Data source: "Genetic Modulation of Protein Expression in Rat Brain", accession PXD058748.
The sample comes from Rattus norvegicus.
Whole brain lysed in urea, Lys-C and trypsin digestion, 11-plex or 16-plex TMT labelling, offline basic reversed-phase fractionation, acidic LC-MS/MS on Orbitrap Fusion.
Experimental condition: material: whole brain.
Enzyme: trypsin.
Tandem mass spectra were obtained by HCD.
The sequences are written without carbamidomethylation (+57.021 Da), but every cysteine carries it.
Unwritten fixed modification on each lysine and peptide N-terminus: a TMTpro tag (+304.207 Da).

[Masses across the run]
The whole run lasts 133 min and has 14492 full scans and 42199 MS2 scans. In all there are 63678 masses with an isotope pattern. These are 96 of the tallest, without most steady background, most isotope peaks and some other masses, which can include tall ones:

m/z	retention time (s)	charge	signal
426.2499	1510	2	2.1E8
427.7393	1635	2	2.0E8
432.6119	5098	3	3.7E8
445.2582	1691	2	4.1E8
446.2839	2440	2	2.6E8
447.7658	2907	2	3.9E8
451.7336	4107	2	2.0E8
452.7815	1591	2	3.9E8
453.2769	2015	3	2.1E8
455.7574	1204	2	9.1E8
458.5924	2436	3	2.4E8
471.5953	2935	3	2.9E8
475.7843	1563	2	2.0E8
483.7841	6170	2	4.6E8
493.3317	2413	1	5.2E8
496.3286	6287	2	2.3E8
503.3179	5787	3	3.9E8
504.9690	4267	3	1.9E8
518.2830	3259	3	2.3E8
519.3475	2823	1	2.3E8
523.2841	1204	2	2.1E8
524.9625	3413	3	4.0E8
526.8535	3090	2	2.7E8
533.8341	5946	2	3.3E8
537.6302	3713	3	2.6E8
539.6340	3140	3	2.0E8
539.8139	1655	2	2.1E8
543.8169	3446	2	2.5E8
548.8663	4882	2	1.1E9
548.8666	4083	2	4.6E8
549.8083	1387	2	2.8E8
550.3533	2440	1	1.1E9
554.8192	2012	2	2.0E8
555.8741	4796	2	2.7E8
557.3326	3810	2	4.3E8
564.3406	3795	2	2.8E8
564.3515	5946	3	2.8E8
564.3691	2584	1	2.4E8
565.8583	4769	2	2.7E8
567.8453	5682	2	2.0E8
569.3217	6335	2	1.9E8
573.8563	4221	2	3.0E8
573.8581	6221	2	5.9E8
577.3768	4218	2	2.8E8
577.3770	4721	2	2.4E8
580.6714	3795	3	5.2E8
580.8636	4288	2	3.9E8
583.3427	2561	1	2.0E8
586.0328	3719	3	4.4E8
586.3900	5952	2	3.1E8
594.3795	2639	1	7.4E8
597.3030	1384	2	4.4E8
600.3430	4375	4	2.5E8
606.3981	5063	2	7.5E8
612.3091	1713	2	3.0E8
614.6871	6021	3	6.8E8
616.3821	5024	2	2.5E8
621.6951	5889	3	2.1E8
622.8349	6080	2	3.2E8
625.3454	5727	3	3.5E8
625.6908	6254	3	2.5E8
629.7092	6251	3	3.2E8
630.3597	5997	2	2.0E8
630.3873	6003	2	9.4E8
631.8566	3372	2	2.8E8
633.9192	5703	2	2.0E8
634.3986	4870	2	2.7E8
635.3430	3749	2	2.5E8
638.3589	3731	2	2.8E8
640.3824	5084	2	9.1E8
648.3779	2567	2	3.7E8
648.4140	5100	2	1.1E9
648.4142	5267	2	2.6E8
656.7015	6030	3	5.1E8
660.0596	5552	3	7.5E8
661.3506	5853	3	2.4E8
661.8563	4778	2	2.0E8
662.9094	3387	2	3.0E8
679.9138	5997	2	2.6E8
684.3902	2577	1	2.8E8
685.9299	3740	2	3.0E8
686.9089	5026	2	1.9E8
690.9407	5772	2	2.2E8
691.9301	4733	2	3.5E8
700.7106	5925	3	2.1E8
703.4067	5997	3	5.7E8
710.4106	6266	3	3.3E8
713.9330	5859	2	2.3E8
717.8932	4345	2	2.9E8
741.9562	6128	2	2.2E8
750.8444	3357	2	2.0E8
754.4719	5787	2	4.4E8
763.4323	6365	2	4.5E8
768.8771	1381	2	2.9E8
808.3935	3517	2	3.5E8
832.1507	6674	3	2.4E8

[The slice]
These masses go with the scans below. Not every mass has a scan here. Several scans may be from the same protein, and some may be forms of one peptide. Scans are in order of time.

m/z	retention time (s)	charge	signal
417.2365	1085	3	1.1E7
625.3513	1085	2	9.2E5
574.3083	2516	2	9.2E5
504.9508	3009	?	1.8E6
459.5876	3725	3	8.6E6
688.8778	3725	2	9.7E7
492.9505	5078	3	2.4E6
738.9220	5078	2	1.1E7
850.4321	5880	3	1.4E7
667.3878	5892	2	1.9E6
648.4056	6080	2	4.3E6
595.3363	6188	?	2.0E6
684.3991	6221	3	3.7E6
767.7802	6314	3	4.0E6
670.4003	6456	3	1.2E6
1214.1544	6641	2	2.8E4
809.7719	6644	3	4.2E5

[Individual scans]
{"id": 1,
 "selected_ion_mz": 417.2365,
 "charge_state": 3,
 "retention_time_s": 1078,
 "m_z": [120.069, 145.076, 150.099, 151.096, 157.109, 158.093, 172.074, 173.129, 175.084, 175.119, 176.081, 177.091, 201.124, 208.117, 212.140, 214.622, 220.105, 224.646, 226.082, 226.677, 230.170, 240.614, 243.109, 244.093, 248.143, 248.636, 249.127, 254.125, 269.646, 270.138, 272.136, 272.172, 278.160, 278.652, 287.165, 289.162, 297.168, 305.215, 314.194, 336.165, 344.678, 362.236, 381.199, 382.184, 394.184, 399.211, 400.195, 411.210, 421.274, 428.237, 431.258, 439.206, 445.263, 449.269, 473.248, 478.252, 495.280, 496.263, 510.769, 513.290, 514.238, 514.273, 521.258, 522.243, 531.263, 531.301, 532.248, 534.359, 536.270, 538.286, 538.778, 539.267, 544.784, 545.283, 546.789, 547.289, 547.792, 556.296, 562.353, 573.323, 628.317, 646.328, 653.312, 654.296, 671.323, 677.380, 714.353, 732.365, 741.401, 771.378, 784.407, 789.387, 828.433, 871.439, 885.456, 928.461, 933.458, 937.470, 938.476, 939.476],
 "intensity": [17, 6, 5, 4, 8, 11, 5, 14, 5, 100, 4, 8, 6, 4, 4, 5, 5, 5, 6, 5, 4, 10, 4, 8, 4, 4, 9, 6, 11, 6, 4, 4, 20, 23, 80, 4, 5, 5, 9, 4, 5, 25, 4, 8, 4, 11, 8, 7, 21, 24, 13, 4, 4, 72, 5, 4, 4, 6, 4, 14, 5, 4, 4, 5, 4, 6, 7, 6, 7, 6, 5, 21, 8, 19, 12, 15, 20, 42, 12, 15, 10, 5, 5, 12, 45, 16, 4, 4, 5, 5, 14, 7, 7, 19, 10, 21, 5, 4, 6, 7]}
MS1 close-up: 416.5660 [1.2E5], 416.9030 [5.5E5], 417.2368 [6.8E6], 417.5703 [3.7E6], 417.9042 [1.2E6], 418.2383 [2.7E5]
Leading candidate: GSLDQNRR, confident
Source protein: Glutathione synthetase (Gss, P46413)
Peak annotations: 175.119 [y1]; 287.165 [y4++]; 449.269 [b2]; 671.323 [y5-NH3]; 556.296 [y4-NH3]; 362.236 [b1]; 428.237 [y3-NH3]; 278.652 [y4-NH3++]; 421.274 [a2]; 871.439 [y7-NH3]; 677.380 [b4]; 573.323 [y4]; 784.407 [y6-NH3]; 173.129 [int. SL-CO]; 431.258 [b2-H2O]; 562.353 [b3]; 399.211 [int. QNR]; 158.093 [y1-NH3]; 314.194 [y2-NH3]; 157.109 [y1-H2O]; 244.093 [int. DQ]; 201.124 [int. SL]; 534.359 [a3]; 305.215 [tag ion]; 344.678 [y5++]; 514.238 [int. DQNR]; 214.622 [y3-NH3++]; 243.109 [int. QN]; 445.263 [y3]; 336.165 [y5-NH3++]

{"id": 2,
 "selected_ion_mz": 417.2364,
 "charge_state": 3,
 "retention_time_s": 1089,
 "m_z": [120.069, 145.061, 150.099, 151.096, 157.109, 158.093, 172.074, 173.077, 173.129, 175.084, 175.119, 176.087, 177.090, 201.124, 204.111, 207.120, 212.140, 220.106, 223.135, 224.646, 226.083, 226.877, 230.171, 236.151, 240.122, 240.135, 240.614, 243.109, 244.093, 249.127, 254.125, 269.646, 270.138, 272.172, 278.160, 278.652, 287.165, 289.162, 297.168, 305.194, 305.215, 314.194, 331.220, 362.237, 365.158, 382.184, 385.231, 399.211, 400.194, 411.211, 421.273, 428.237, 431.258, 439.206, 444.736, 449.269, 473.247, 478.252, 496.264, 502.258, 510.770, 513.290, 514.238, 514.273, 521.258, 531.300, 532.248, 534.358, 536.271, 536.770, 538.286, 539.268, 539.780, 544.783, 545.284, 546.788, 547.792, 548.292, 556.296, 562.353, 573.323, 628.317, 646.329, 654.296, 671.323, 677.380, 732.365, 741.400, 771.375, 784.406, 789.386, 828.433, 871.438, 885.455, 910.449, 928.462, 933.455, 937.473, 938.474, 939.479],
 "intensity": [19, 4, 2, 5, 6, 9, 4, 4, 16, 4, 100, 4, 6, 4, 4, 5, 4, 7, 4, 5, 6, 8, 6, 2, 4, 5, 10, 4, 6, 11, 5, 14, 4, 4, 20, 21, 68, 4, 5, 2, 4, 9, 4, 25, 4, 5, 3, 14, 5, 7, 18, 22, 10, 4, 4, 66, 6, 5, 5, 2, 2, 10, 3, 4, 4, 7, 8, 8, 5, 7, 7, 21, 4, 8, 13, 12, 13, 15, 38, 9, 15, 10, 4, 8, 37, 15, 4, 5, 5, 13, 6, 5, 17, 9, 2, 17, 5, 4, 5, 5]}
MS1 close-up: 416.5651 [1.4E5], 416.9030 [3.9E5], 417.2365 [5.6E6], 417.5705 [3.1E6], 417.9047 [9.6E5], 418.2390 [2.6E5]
Same precursor as scan 1 and at about the same time. Recurring here: scan 1's b1, b2, b3, b4, y1, y4 and y4++.
Leading candidate: GSLDQNRR, confident
Source protein: Glutathione synthetase (Gss, P46413)
Peak annotations: 175.119 [y1]; 287.165 [y4++]; 449.269 [b2]; 556.296 [y4-NH3]; 671.323 [y5-NH3]; 362.237 [b1]; 428.237 [y3-NH3]; 278.652 [y4-NH3++]; 421.273 [a2]; 871.438 [y7-NH3]; 173.129 [int. SL-CO]; 573.323 [y4]; 677.380 [b4]; 399.211 [int. QNR]; 784.406 [y6-NH3]; 431.258 [b2-H2O]; 562.353 [b3]; 314.194 [y2-NH3]; 158.093 [y1-NH3]; 534.358 [a3]; 244.093 [int. DQ]; 157.109 [y1-H2O]; 331.220 [y2]; 305.215 [tag ion]; 444.736 [y7++]; 243.109 [int. QN]; 223.135 [y3++]; 201.124 [int. SL]; 514.238 [int. DQNR]

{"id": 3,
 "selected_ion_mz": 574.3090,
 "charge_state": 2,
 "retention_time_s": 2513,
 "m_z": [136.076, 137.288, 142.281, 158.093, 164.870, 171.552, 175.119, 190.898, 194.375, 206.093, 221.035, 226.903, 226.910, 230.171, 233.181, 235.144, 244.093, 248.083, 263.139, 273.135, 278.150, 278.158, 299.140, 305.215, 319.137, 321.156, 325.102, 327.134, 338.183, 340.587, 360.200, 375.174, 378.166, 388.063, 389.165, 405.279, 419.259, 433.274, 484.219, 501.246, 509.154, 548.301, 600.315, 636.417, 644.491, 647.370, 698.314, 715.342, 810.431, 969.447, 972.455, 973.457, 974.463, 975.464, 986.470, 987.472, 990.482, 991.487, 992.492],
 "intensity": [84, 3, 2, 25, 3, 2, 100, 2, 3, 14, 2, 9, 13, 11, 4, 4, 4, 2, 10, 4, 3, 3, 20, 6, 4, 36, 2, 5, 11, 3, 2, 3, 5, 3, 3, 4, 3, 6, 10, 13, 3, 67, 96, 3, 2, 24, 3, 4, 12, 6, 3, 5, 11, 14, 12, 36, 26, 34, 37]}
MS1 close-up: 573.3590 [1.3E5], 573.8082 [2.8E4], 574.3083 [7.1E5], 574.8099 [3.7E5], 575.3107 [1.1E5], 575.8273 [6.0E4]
Leading candidate: AGDVYYR, fairly confident
Source protein: Sushi, nidogen and EGF-like domain-containing protein 1 (Sned1, Q5ZQU0)
Peak annotations: 175.119 [y1]; 600.315 [y4]; 136.076 [immonium Y]; 548.301 [b3]; 321.156 [y2-NH3]; 158.093 [y1-NH3]; 647.370 [b4]; 299.140 [int. YY-CO]; 501.246 [y3]; 810.431 [b5]; 338.183 [y2]; 484.219 [y3-NH3]; 263.139 [int. VY]; 305.215 [tag ion]; 433.274 [b2]; 327.134 [int. YY]; 378.166 [int. DVY]; 405.279 [a2]; 235.144 [int. VY-CO]; 715.342 [y5]; 698.314 [y5-NH3]

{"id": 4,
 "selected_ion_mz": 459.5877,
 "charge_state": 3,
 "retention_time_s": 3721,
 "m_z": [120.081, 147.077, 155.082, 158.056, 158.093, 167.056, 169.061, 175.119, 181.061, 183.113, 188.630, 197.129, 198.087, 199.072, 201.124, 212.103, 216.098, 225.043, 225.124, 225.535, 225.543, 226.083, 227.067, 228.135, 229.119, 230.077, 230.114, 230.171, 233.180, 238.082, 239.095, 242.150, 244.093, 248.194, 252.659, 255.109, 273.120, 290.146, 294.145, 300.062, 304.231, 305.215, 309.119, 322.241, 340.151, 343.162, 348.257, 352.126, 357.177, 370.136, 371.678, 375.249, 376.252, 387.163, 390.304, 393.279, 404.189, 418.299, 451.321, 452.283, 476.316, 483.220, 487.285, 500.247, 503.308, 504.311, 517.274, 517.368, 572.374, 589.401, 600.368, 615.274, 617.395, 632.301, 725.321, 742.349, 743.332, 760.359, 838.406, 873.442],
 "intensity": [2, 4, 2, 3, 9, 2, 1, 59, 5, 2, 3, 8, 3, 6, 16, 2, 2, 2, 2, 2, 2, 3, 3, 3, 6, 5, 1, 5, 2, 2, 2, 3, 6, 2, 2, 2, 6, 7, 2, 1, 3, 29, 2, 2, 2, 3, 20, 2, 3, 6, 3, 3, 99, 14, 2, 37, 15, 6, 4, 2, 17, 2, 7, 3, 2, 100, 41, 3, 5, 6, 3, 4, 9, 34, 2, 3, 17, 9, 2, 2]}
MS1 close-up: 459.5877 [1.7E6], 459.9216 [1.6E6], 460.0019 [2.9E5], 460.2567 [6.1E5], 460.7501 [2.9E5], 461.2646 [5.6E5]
Leading candidate: AQLQDLNDR, confident
Source protein: Neurofilament light polypeptide (Nefl, P19527)
Peak annotations: 504.311 [b2]; 376.252 [b1]; 175.119 [y1]; 517.274 [y4]; 632.301 [y5]; 305.215 [tag ion]; 348.257 [a1]; 476.316 [a2]; 743.332 [y6-NH3]; 201.124 [int. DL-CO]; 404.189 [y3]; 387.163 [y3-NH3]; 760.359 [y6]; 617.395 [b3]; 158.093 [y1-NH3]; 290.146 [y2]; 487.285 [b2-NH3]; 273.120 [y2-NH3]; 244.093 [int. QD]; 229.119 [int. DL]; 589.401 [a3]; 230.077 [int. ND]; 615.274 [y5-NH3]; 242.150 [int. QL]; 343.162 [int. DLN]; 742.349 [y6-H2O]; 600.368 [b3-NH3]; 500.247 [y4-NH3]; 228.135 [int. LN]; 357.177 [int. LQD]; 371.678 [y6-H2O++]; 873.442 [y7]; 216.098 [int. QD-CO]

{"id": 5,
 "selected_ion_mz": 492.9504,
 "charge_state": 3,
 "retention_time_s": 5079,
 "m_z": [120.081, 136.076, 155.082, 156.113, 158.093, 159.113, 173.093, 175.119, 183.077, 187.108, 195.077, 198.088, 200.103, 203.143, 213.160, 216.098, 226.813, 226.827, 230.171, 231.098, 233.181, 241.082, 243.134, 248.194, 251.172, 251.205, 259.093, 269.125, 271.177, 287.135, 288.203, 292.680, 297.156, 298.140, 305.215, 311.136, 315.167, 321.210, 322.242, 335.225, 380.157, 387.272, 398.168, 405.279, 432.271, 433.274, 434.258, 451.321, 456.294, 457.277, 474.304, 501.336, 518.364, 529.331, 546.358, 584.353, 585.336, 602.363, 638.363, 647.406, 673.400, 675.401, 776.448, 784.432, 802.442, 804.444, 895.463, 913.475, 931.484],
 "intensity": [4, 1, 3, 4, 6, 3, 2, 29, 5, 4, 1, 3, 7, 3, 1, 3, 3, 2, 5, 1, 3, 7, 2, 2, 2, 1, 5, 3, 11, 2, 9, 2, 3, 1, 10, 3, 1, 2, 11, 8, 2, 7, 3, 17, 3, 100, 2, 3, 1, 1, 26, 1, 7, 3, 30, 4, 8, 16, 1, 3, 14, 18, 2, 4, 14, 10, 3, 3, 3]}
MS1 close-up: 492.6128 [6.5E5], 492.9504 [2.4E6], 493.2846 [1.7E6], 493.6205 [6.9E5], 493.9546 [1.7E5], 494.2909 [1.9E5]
Leading candidate: QIEEAQSVLR, confident
Source protein: Solute carrier family 22 member 17 (Slc22a17, Q9P290)
Peak annotations: 433.274 [b1]; 546.358 [b2]; 175.119 [y1]; 474.304 [y4]; 675.401 [b3]; 405.279 [a1]; 602.363 [y5]; 802.442 [y7]; 673.400 [y6]; 271.177 [y2-NH3]; 305.215 [tag ion]; 804.444 [b4]; 288.203 [y2]; 585.336 [y5-NH3]; 241.082 [int. EE-H2O]; 200.103 [int. AQ]; 518.364 [a2]; 387.272 [y3]; 158.093 [y1-NH3]; 259.093 [int. EE]; 784.432 [y7-H2O]; 584.353 [y5-H2O]; 187.108 [int. SV]; 198.088 [int. QS-H2O]; 297.156 [int. QSV-H2O]; 269.125 [int. AQS-H2O]; 159.113 [int. SV-CO]; 931.484 [y8]; 529.331 [b2-NH3]; 647.406 [a3]; 216.098 [int. QS]; 913.475 [y8-H2O]; 243.134 [int. IE]; 287.135 [int. AQS]; 292.680 [y5-H2O++]; 776.448 [a4]; 457.277 [y4-NH3]; 315.167 [int. QSV]; 213.160 [int. VL]; 231.098 [int. EE-CO]; 456.294 [y4-H2O]

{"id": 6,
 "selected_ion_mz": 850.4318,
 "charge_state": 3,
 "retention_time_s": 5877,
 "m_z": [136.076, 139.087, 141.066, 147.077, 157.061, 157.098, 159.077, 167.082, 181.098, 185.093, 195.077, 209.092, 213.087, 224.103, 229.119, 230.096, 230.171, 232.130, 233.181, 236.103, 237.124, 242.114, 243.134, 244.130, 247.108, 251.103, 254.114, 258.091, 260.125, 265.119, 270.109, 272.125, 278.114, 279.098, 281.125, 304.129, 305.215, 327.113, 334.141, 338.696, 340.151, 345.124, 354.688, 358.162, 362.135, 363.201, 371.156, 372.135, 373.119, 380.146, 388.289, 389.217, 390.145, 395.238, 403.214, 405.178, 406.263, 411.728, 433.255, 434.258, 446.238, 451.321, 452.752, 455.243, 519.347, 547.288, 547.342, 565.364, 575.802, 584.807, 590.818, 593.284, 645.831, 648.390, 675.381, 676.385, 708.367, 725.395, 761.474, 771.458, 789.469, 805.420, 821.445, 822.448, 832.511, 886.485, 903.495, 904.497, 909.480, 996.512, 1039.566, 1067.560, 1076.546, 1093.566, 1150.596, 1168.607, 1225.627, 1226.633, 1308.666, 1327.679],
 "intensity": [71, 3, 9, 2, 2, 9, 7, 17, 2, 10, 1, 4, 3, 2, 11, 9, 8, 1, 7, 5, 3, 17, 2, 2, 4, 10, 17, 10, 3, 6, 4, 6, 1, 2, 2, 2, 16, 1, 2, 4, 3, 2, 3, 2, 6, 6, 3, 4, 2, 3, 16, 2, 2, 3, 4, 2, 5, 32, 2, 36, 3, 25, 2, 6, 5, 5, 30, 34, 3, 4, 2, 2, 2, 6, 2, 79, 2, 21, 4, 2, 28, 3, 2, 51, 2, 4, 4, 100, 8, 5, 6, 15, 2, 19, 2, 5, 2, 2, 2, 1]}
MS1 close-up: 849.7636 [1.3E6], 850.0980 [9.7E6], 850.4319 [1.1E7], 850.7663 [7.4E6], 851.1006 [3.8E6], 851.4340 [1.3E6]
Leading candidate: EIEIDYTGTEPSSPCNK as its M+1 isotope, fairly confident
Peak annotations: 904.497 [b5]; 676.385 [b3]; 136.076 [immonium Y]; 822.448 [y4]; 434.258 [b1]; 565.364 [y2]; 411.728 [y4++]; 547.342 [b2]; 789.469 [b4]; 451.321 [y1]; 725.395 [y3]; 1093.566 [y7]; 242.114 [int. TGT-H2O]; 254.114 [int. PSS-H2O]; 167.082 [int. PS-H2O]; 305.215 [tag ion]; 1067.560 [b6]; 229.119 [int. ID]; 185.093 [int. PS]; 258.091 [int. PC]; 251.103 [int. DY-CO]; 157.098 [int. PS-CO]; 141.066 [int. TG-H2O]; 230.096 [int. PC-CO]; 909.480 [y5]; 159.077 [int. TG]; 1039.566 [a6]; 362.135 [int. DYT-H2O]; 363.201 [y3++]; 272.125 [int. PSS]; 265.119 [int. YT]; 455.243 [y5++]; 648.390 [a3]; 996.512 [y6]; 406.263 [a1]; 519.347 [a2]; 1168.607 [b7]; 547.288 [y7++]; 761.474 [a4]; 886.485 [b5-H2O]; 403.214 [y4-NH3++]; 247.108 [int. YT-H2O]; 372.135 [int. PCN]; 446.238 [y5-H2O++]; 237.124 [int. YT-CO]; 340.151 [int. EID-H2O]; 260.125 [int. TGT]; 354.688 [y3-NH3++]; 380.146 [int. DYT]; 805.420 [y4-NH3]; 279.098 [int. DY]; 708.367 [y3-NH3]; 358.162 [int. EID]; 1150.596 [b7-H2O]; 771.458 [b4-H2O]; 1226.633 [b8 iso1]; 1225.627 [b8]; 1308.666 [b9-H2O]; 1076.546 [y7-NH3]; 345.124 [int. SPC]; 243.134 [int. IE]; 327.113 [int. SPC-H2O]

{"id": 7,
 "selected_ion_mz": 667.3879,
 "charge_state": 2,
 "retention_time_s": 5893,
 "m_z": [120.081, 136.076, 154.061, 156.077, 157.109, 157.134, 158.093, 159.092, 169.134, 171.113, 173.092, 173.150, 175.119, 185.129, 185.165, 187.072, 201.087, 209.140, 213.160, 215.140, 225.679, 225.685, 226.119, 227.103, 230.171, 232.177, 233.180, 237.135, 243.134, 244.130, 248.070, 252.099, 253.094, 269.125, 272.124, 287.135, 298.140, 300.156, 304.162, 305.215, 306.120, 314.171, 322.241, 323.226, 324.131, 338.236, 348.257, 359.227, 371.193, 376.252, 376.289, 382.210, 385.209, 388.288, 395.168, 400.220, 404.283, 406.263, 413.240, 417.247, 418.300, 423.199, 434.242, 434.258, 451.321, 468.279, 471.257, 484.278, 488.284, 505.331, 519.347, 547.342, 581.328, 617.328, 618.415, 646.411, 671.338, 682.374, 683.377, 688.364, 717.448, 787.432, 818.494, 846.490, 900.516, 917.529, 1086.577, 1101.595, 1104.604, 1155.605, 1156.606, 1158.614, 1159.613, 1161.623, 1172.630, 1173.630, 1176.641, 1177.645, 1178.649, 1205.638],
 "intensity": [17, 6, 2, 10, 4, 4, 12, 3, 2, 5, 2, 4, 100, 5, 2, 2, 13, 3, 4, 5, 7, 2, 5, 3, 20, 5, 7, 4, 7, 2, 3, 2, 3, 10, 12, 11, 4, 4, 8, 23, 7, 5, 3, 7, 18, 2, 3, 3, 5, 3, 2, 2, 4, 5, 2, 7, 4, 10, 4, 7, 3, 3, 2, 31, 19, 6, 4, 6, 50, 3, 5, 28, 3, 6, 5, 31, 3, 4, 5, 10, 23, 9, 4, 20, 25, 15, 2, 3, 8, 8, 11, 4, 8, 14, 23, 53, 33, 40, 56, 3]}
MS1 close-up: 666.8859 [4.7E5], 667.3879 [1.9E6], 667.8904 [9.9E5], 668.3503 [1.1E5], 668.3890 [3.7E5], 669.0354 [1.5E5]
Leading candidate: ELVAEALER, confident
Source protein: Ras-interacting protein 1 (Rasip1, A0A8L2QHS0)
Peak annotations: 175.119 [y1]; 488.284 [y4]; 434.258 [b1]; 646.411 [b3]; 547.342 [b2]; 900.516 [y8]; 717.448 [b4]; 305.215 [tag ion]; 846.490 [b5]; 917.529 [b6]; 201.087 [int. AE]; 158.093 [y1-NH3]; 272.124 [int. AEA]; 287.135 [y2-NH3]; 406.263 [a1]; 688.364 [y6]; 787.432 [y7]; 304.162 [y2]; 400.220 [y3-NH3]; 417.247 [y3]; 243.134 [int. LE]; 617.328 [y5]; 618.415 [a3]; 185.129 [int. AL]; 519.347 [a2]; 171.113 [int. VA]; 314.171 [int. EAL]; 371.193 [int. VAEA]; 215.140 [int. LE-CO]; 213.160 [int. LV]; 385.209 [int. AEAL]; 157.109 [y1-H2O]; 300.156 [int. VAE]; 818.494 [a5]; 471.257 [y4-NH3]; 413.240 [int. LVAE]; 157.134 [int. AL-CO]; 671.338 [y6-NH3]; 185.165 [int. LV-CO]; 173.092 [int. AE-CO]

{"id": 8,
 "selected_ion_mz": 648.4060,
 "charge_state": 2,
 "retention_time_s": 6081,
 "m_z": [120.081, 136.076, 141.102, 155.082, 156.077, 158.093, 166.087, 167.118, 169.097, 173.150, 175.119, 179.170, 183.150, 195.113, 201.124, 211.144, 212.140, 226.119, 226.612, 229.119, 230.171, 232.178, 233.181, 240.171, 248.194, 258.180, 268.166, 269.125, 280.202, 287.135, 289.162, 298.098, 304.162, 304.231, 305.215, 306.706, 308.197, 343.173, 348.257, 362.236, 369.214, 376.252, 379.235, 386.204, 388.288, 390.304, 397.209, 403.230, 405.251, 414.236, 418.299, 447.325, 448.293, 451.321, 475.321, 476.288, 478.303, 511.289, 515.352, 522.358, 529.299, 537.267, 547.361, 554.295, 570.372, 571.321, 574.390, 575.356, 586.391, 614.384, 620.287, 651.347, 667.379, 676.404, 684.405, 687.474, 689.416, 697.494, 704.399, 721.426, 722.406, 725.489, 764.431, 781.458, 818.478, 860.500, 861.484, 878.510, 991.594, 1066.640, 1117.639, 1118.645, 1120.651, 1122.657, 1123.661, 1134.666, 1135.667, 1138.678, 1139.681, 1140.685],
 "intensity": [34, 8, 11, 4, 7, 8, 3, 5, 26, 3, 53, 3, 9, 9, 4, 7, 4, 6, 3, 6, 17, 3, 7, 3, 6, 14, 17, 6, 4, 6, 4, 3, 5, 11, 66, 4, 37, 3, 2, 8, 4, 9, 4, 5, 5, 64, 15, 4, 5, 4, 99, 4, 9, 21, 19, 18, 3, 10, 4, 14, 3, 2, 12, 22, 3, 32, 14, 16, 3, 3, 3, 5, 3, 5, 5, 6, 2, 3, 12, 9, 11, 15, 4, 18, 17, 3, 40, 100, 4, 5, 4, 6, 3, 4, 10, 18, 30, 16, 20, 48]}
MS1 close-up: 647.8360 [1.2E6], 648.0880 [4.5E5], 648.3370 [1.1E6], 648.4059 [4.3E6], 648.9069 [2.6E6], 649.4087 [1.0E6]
Leading candidate: LPPLPAVER, confident
Source protein: Double-stranded RNA-binding protein Staufen homolog 1 (Stau1, Q66HP4)
Peak annotations: 878.510 [y8]; 418.299 [b1]; 305.215 [tag ion]; 390.304 [a1]; 175.119 [y1]; 861.484 [y8-NH3]; 308.197 [int. PPL]; 571.321 [y5]; 554.295 [y5-NH3]; 781.458 [y7]; 476.288 [int. PPLPA]; 268.166 [int. PAV]; 575.356 [int. PPLPAV]; 397.209 [int. PAVE]; 725.489 [b4]; 158.093 [y1-NH3]; 287.135 [y2-NH3]; 386.204 [y3-NH3]; 684.405 [y6]; 304.162 [y2]; 405.251 [int. PPLP]; 379.235 [int. PLPA]; 764.431 [y7-NH3]; 403.230 [y3]; 515.352 [b2]; 860.500 [y8-H2O]; 478.303 [int. PLPAV]; 697.494 [a4]; 667.379 [y6-NH3]

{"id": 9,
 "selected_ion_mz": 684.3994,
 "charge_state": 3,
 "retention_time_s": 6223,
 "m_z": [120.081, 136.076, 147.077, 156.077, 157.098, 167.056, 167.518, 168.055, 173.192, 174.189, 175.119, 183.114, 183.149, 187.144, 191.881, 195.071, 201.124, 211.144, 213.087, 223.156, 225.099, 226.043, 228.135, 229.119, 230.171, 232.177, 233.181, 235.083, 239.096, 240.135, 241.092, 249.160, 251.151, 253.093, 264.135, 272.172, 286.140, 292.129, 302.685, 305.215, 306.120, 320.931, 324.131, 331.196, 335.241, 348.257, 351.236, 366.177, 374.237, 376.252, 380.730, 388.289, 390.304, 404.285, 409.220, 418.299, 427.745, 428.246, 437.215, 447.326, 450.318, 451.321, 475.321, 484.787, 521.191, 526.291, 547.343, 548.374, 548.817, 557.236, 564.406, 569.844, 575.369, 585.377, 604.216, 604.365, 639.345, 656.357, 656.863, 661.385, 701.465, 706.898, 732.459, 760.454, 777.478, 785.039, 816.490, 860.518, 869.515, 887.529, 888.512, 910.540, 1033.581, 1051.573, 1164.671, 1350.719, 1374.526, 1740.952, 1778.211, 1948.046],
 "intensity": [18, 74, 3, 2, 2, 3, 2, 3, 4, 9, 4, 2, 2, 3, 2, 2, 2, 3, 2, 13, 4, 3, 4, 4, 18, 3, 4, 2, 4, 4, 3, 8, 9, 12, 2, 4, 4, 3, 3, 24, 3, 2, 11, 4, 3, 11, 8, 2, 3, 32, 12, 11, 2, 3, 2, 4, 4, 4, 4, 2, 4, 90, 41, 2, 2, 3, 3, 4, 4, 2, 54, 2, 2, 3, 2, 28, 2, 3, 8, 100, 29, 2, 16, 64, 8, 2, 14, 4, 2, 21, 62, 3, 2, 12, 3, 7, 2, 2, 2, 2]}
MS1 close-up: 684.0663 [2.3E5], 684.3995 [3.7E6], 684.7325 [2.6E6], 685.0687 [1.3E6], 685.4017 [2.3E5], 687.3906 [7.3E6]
Leading candidate: AVEGVQYIADHLK, confident
Source protein: Neuronal acetylcholine receptor subunit alpha-4 (Chrna4, P09483)
Peak annotations: 661.385 [b4]; 451.321 [y1]; 136.076 [immonium Y]; 760.454 [b5]; 888.512 [b6]; 564.406 [y2]; 475.321 [b2]; 376.252 [b1]; 701.465 [y3]; 604.365 [b3]; 305.215 [tag ion]; 887.529 [y5]; 732.459 [a5]; 816.490 [y4]; 223.156 [int. HL-CO]; 253.093 [int. DH]; 1051.573 [b7]; 324.131 [int. ADH]; 348.257 [a1]; 251.151 [int. HL]; 351.236 [y3++]; 1350.719 [b10]; 286.140 [int. VEG]; 437.215 [int. IADH]; 225.099 [int. DH-CO]; 229.119 [int. VE]; 228.135 [int. VQ]; 860.518 [a6]; 1164.671 [b8]; 526.291 [y11+++]; 292.129 [int. QY]; 366.177 [int. DHL]; 201.124 [int. VE-CO]; 869.515 [y5-H2O]; 447.326 [a2]; 157.098 [int. GV]; 264.135 [int. QY-CO]

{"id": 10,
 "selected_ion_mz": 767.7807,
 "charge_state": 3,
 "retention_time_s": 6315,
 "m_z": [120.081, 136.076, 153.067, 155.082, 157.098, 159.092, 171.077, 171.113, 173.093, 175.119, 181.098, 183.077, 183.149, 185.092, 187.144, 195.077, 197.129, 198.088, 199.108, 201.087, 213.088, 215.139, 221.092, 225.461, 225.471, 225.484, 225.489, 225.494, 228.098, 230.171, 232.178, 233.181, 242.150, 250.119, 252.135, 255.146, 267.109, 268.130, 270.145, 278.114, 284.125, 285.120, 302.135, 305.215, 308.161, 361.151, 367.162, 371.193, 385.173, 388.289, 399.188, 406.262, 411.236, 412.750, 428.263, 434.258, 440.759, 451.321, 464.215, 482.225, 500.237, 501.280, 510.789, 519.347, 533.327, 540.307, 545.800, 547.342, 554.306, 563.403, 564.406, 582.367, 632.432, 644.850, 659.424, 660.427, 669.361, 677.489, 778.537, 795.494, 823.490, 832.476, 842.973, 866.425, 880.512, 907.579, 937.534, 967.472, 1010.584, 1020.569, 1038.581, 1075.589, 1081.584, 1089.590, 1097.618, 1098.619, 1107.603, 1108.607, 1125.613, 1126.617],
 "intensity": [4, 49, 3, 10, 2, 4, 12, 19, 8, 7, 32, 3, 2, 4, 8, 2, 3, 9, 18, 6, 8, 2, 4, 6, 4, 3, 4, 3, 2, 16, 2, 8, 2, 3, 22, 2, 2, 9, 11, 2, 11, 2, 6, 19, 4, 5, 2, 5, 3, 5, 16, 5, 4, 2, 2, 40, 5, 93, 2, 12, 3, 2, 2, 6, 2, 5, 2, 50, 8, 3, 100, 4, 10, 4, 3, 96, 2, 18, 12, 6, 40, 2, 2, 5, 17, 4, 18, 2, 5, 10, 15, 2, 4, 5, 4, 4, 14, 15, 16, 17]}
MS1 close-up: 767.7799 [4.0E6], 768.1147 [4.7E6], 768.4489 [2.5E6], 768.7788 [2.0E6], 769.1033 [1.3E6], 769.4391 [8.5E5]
Leading candidate: ELLYGGTSPTAETILK, confident
Source protein: Double-stranded RNA-binding protein Staufen homolog 1 (Stau1, Q66HP4)
Peak annotations: 564.406 [y2]; 660.427 [b3]; 451.321 [y1]; 547.342 [b2]; 136.076 [immonium Y]; 823.490 [b4]; 434.258 [b1]; 181.098 [int. PT-H2O]; 252.135 [int. PTA-H2O]; 305.215 [tag ion]; 171.113 [int. PT-CO]; 937.534 [b6]; 199.108 [int. PT]; 677.489 [y3]; 880.512 [b5]; 1126.617 [b8 iso1]; 1125.613 [b8]; 399.188 [int. PTAE]; 1038.581 [b7]; 1108.607 [b8-H2O iso1]; 1107.603 [b8-H2O]; 778.537 [y4]; 270.145 [int. PTA]; 284.125 [int. TAE-H2O]; 1020.569 [b7-H2O]; 155.082 [int. TA-H2O]; 632.432 [a3]; 173.093 [int. TA]; 187.144 [int. TI-CO]; 302.135 [int. TAE]; 795.494 [a4]; 201.087 [int. AE]; 519.347 [a2]; 406.262 [a1]; 1010.584 [a7]; 185.092 [int. SP]; 1098.619 [a8 iso1]; 907.579 [y5]; 1097.618 [a8]; 221.092 [int. YG]; 183.077 [int. AE-H2O]; 500.237 [int. PTAET]; 197.129 [int. TI-H2O]; 215.139 [int. TI]; 278.114 [int. YGG]; 157.098 [int. SP-CO]

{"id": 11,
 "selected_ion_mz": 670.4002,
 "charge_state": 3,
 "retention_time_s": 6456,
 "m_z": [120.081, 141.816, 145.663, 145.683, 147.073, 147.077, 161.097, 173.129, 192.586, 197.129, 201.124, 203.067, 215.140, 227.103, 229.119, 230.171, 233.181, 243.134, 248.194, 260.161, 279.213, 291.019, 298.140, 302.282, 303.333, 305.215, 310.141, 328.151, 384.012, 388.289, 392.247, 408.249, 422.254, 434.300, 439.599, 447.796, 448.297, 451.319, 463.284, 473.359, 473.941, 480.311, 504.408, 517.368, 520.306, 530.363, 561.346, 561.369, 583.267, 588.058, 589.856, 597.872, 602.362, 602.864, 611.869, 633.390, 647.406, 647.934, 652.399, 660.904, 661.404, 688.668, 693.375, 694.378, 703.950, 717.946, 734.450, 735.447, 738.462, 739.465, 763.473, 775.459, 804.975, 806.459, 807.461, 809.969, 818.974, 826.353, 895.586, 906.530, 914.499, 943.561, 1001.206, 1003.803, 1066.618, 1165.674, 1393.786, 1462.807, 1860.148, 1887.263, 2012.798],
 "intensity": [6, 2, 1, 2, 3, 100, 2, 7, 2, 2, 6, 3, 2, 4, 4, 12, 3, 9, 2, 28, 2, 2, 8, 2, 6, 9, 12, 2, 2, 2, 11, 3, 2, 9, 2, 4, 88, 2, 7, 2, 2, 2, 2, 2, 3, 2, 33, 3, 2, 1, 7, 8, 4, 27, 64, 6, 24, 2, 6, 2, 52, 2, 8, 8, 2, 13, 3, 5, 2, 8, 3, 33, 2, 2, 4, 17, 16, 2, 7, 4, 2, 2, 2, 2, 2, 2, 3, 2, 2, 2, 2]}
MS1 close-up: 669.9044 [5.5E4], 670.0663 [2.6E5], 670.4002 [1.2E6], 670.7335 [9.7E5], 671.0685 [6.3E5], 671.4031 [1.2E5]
Leading candidate: SAKPETVIDSLLQ, confident
Source protein: Kinesin-like protein (rCG_33740, A6HED4)
Peak annotations: 147.077 [y1]; 448.297 [b3++]; 611.869 [b6++]; 661.404 [b7++]; 561.346 [b5++]; 775.459 [b9++]; 260.161 [y2]; 602.864 [b6-H2O++]; 809.969 [b10-H2O++]; 818.974 [b10++]; 717.946 [b8++]; 310.141 [int. PET-H2O]; 392.247 [b1]; 243.134 [y2-NH3]; 305.215 [tag ion]; 173.129 [int. TV-CO]; 463.284 [b2]; 895.586 [b3]; 652.399 [b7-H2O++]; 201.124 [int. TV]; 229.119 [int. ID]; 227.103 [int. PE]; 203.067 [int. DS]; 530.363 [int. KP]; 328.151 [int. PET]

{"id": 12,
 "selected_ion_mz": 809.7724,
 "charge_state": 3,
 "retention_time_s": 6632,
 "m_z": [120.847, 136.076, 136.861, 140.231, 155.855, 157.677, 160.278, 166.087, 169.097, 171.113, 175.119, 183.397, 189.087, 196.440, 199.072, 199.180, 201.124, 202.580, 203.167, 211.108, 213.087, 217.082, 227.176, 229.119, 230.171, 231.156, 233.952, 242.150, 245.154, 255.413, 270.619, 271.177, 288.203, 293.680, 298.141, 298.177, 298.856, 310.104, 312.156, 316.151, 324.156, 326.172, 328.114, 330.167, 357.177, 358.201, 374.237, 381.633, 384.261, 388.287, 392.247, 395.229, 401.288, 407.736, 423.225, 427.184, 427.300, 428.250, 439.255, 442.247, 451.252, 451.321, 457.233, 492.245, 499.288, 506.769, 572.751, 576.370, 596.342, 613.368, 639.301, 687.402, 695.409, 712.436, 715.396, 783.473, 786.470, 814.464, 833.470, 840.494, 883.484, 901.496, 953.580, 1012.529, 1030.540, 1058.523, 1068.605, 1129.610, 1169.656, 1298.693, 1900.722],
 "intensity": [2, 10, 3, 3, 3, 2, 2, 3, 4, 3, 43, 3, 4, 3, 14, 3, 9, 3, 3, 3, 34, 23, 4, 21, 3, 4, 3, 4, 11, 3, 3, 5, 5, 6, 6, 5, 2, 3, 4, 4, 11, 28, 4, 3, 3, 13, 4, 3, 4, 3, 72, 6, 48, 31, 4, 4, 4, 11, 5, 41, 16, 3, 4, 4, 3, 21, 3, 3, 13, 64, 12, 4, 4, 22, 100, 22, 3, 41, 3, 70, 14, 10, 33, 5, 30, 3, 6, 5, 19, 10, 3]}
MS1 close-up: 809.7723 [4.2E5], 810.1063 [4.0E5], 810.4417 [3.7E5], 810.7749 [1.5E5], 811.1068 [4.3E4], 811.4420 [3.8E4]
Leading candidate: SPPEVSEVETDLGAVPDLLR, confident
Source protein: Rab3 GTPase-activating protein non-catalytic subunit (Rab3gap2, Q5U1Z0)
Peak annotations: 715.396 [b4]; 392.247 [b1]; 840.494 [y8]; 613.368 [y5]; 401.288 [y3]; 175.119 [y1]; 814.464 [b5]; 213.087 [int. PD]; 953.580 [y9]; 1030.540 [b7]; 326.172 [int. PEV]; 217.082 [int. SE]; 712.436 [y6]; 783.473 [y7]; 229.119 [int. EV]; 1169.656 [y11]; 883.484 [b6-H2O]; 199.072 [int. SE-H2O]; 596.342 [y5-NH3]; 639.301 [int. PPEVSE]; 324.156 [int. PPE]; 901.496 [b6]; 1298.693 [y12]; 201.124 [int. EV-CO]; 1068.605 [y10]; 298.141 [int. EVS-H2O]; 288.203 [y2]; 439.255 [int. PDLL]; 1129.610 [b8]; 1012.529 [b7-H2O]; 271.177 [y2-NH3]; 695.409 [y6-NH3]; 312.156 [int. VPD]; 687.402 [a4]; 384.261 [y3-NH3]; 423.225 [int. PPEV]; 316.151 [int. EVS]; 242.150 [int. LGA]; 189.087 [int. SE-CO]; 227.176 [int. LL]; 199.180 [int. LL-CO]; 211.108 [int. EV-H2O]; 357.177 [int. DLGA]; 499.288 [y4-NH3]; 786.470 [a5]; 171.113 [int. LG]; 330.167 [int. VET]

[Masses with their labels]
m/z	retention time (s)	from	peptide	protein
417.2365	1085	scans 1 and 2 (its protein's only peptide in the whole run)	GSLDQNRR	Gss (rests on one peptide)
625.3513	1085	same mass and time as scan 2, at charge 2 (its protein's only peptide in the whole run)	GSLDQNRR	Gss (rests on one peptide)
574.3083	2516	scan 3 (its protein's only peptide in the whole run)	AGDVYYR	Sned1 (rests on one peptide)
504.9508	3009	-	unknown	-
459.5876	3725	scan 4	AQLQDLNDR	Nefl
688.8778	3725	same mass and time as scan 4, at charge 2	AQLQDLNDR	Nefl
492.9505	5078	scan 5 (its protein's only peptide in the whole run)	QIEEAQSVLR	Slc22a17 (rests on one peptide)
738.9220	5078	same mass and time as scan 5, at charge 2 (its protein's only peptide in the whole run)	QIEEAQSVLR	Slc22a17 (rests on one peptide)
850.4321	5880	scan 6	EIEIDYTGTEPSSPCNK as its M+1 isotope	-
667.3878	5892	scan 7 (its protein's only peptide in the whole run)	ELVAEALER	Rasip1 (rests on one peptide)
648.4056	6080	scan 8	LPPLPAVER	Stau1
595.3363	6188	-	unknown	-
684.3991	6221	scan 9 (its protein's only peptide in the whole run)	AVEGVQYIADHLK	Chrna4 (rests on one peptide)
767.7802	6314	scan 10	ELLYGGTSPTAETILK	Stau1
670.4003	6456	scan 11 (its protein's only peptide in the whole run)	SAKPETVIDSLLQ	Kinesin-like protein (A6HED4) (rests on one peptide)
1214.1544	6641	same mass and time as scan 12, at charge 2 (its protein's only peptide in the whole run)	SPPEVSEVETDLGAVPDLLR	Rab3gap2 (rests on one peptide)
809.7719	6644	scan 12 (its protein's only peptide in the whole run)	SPPEVSEVETDLGAVPDLLR	Rab3gap2 (rests on one peptide)

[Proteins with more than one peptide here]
- Scans 8 and 10: 2 peptides of Double-stranded RNA-binding protein Staufen homolog 1 (Stau1, Q66HP4). These scans cover residues 229-237 and 435-450 of its 554 residues.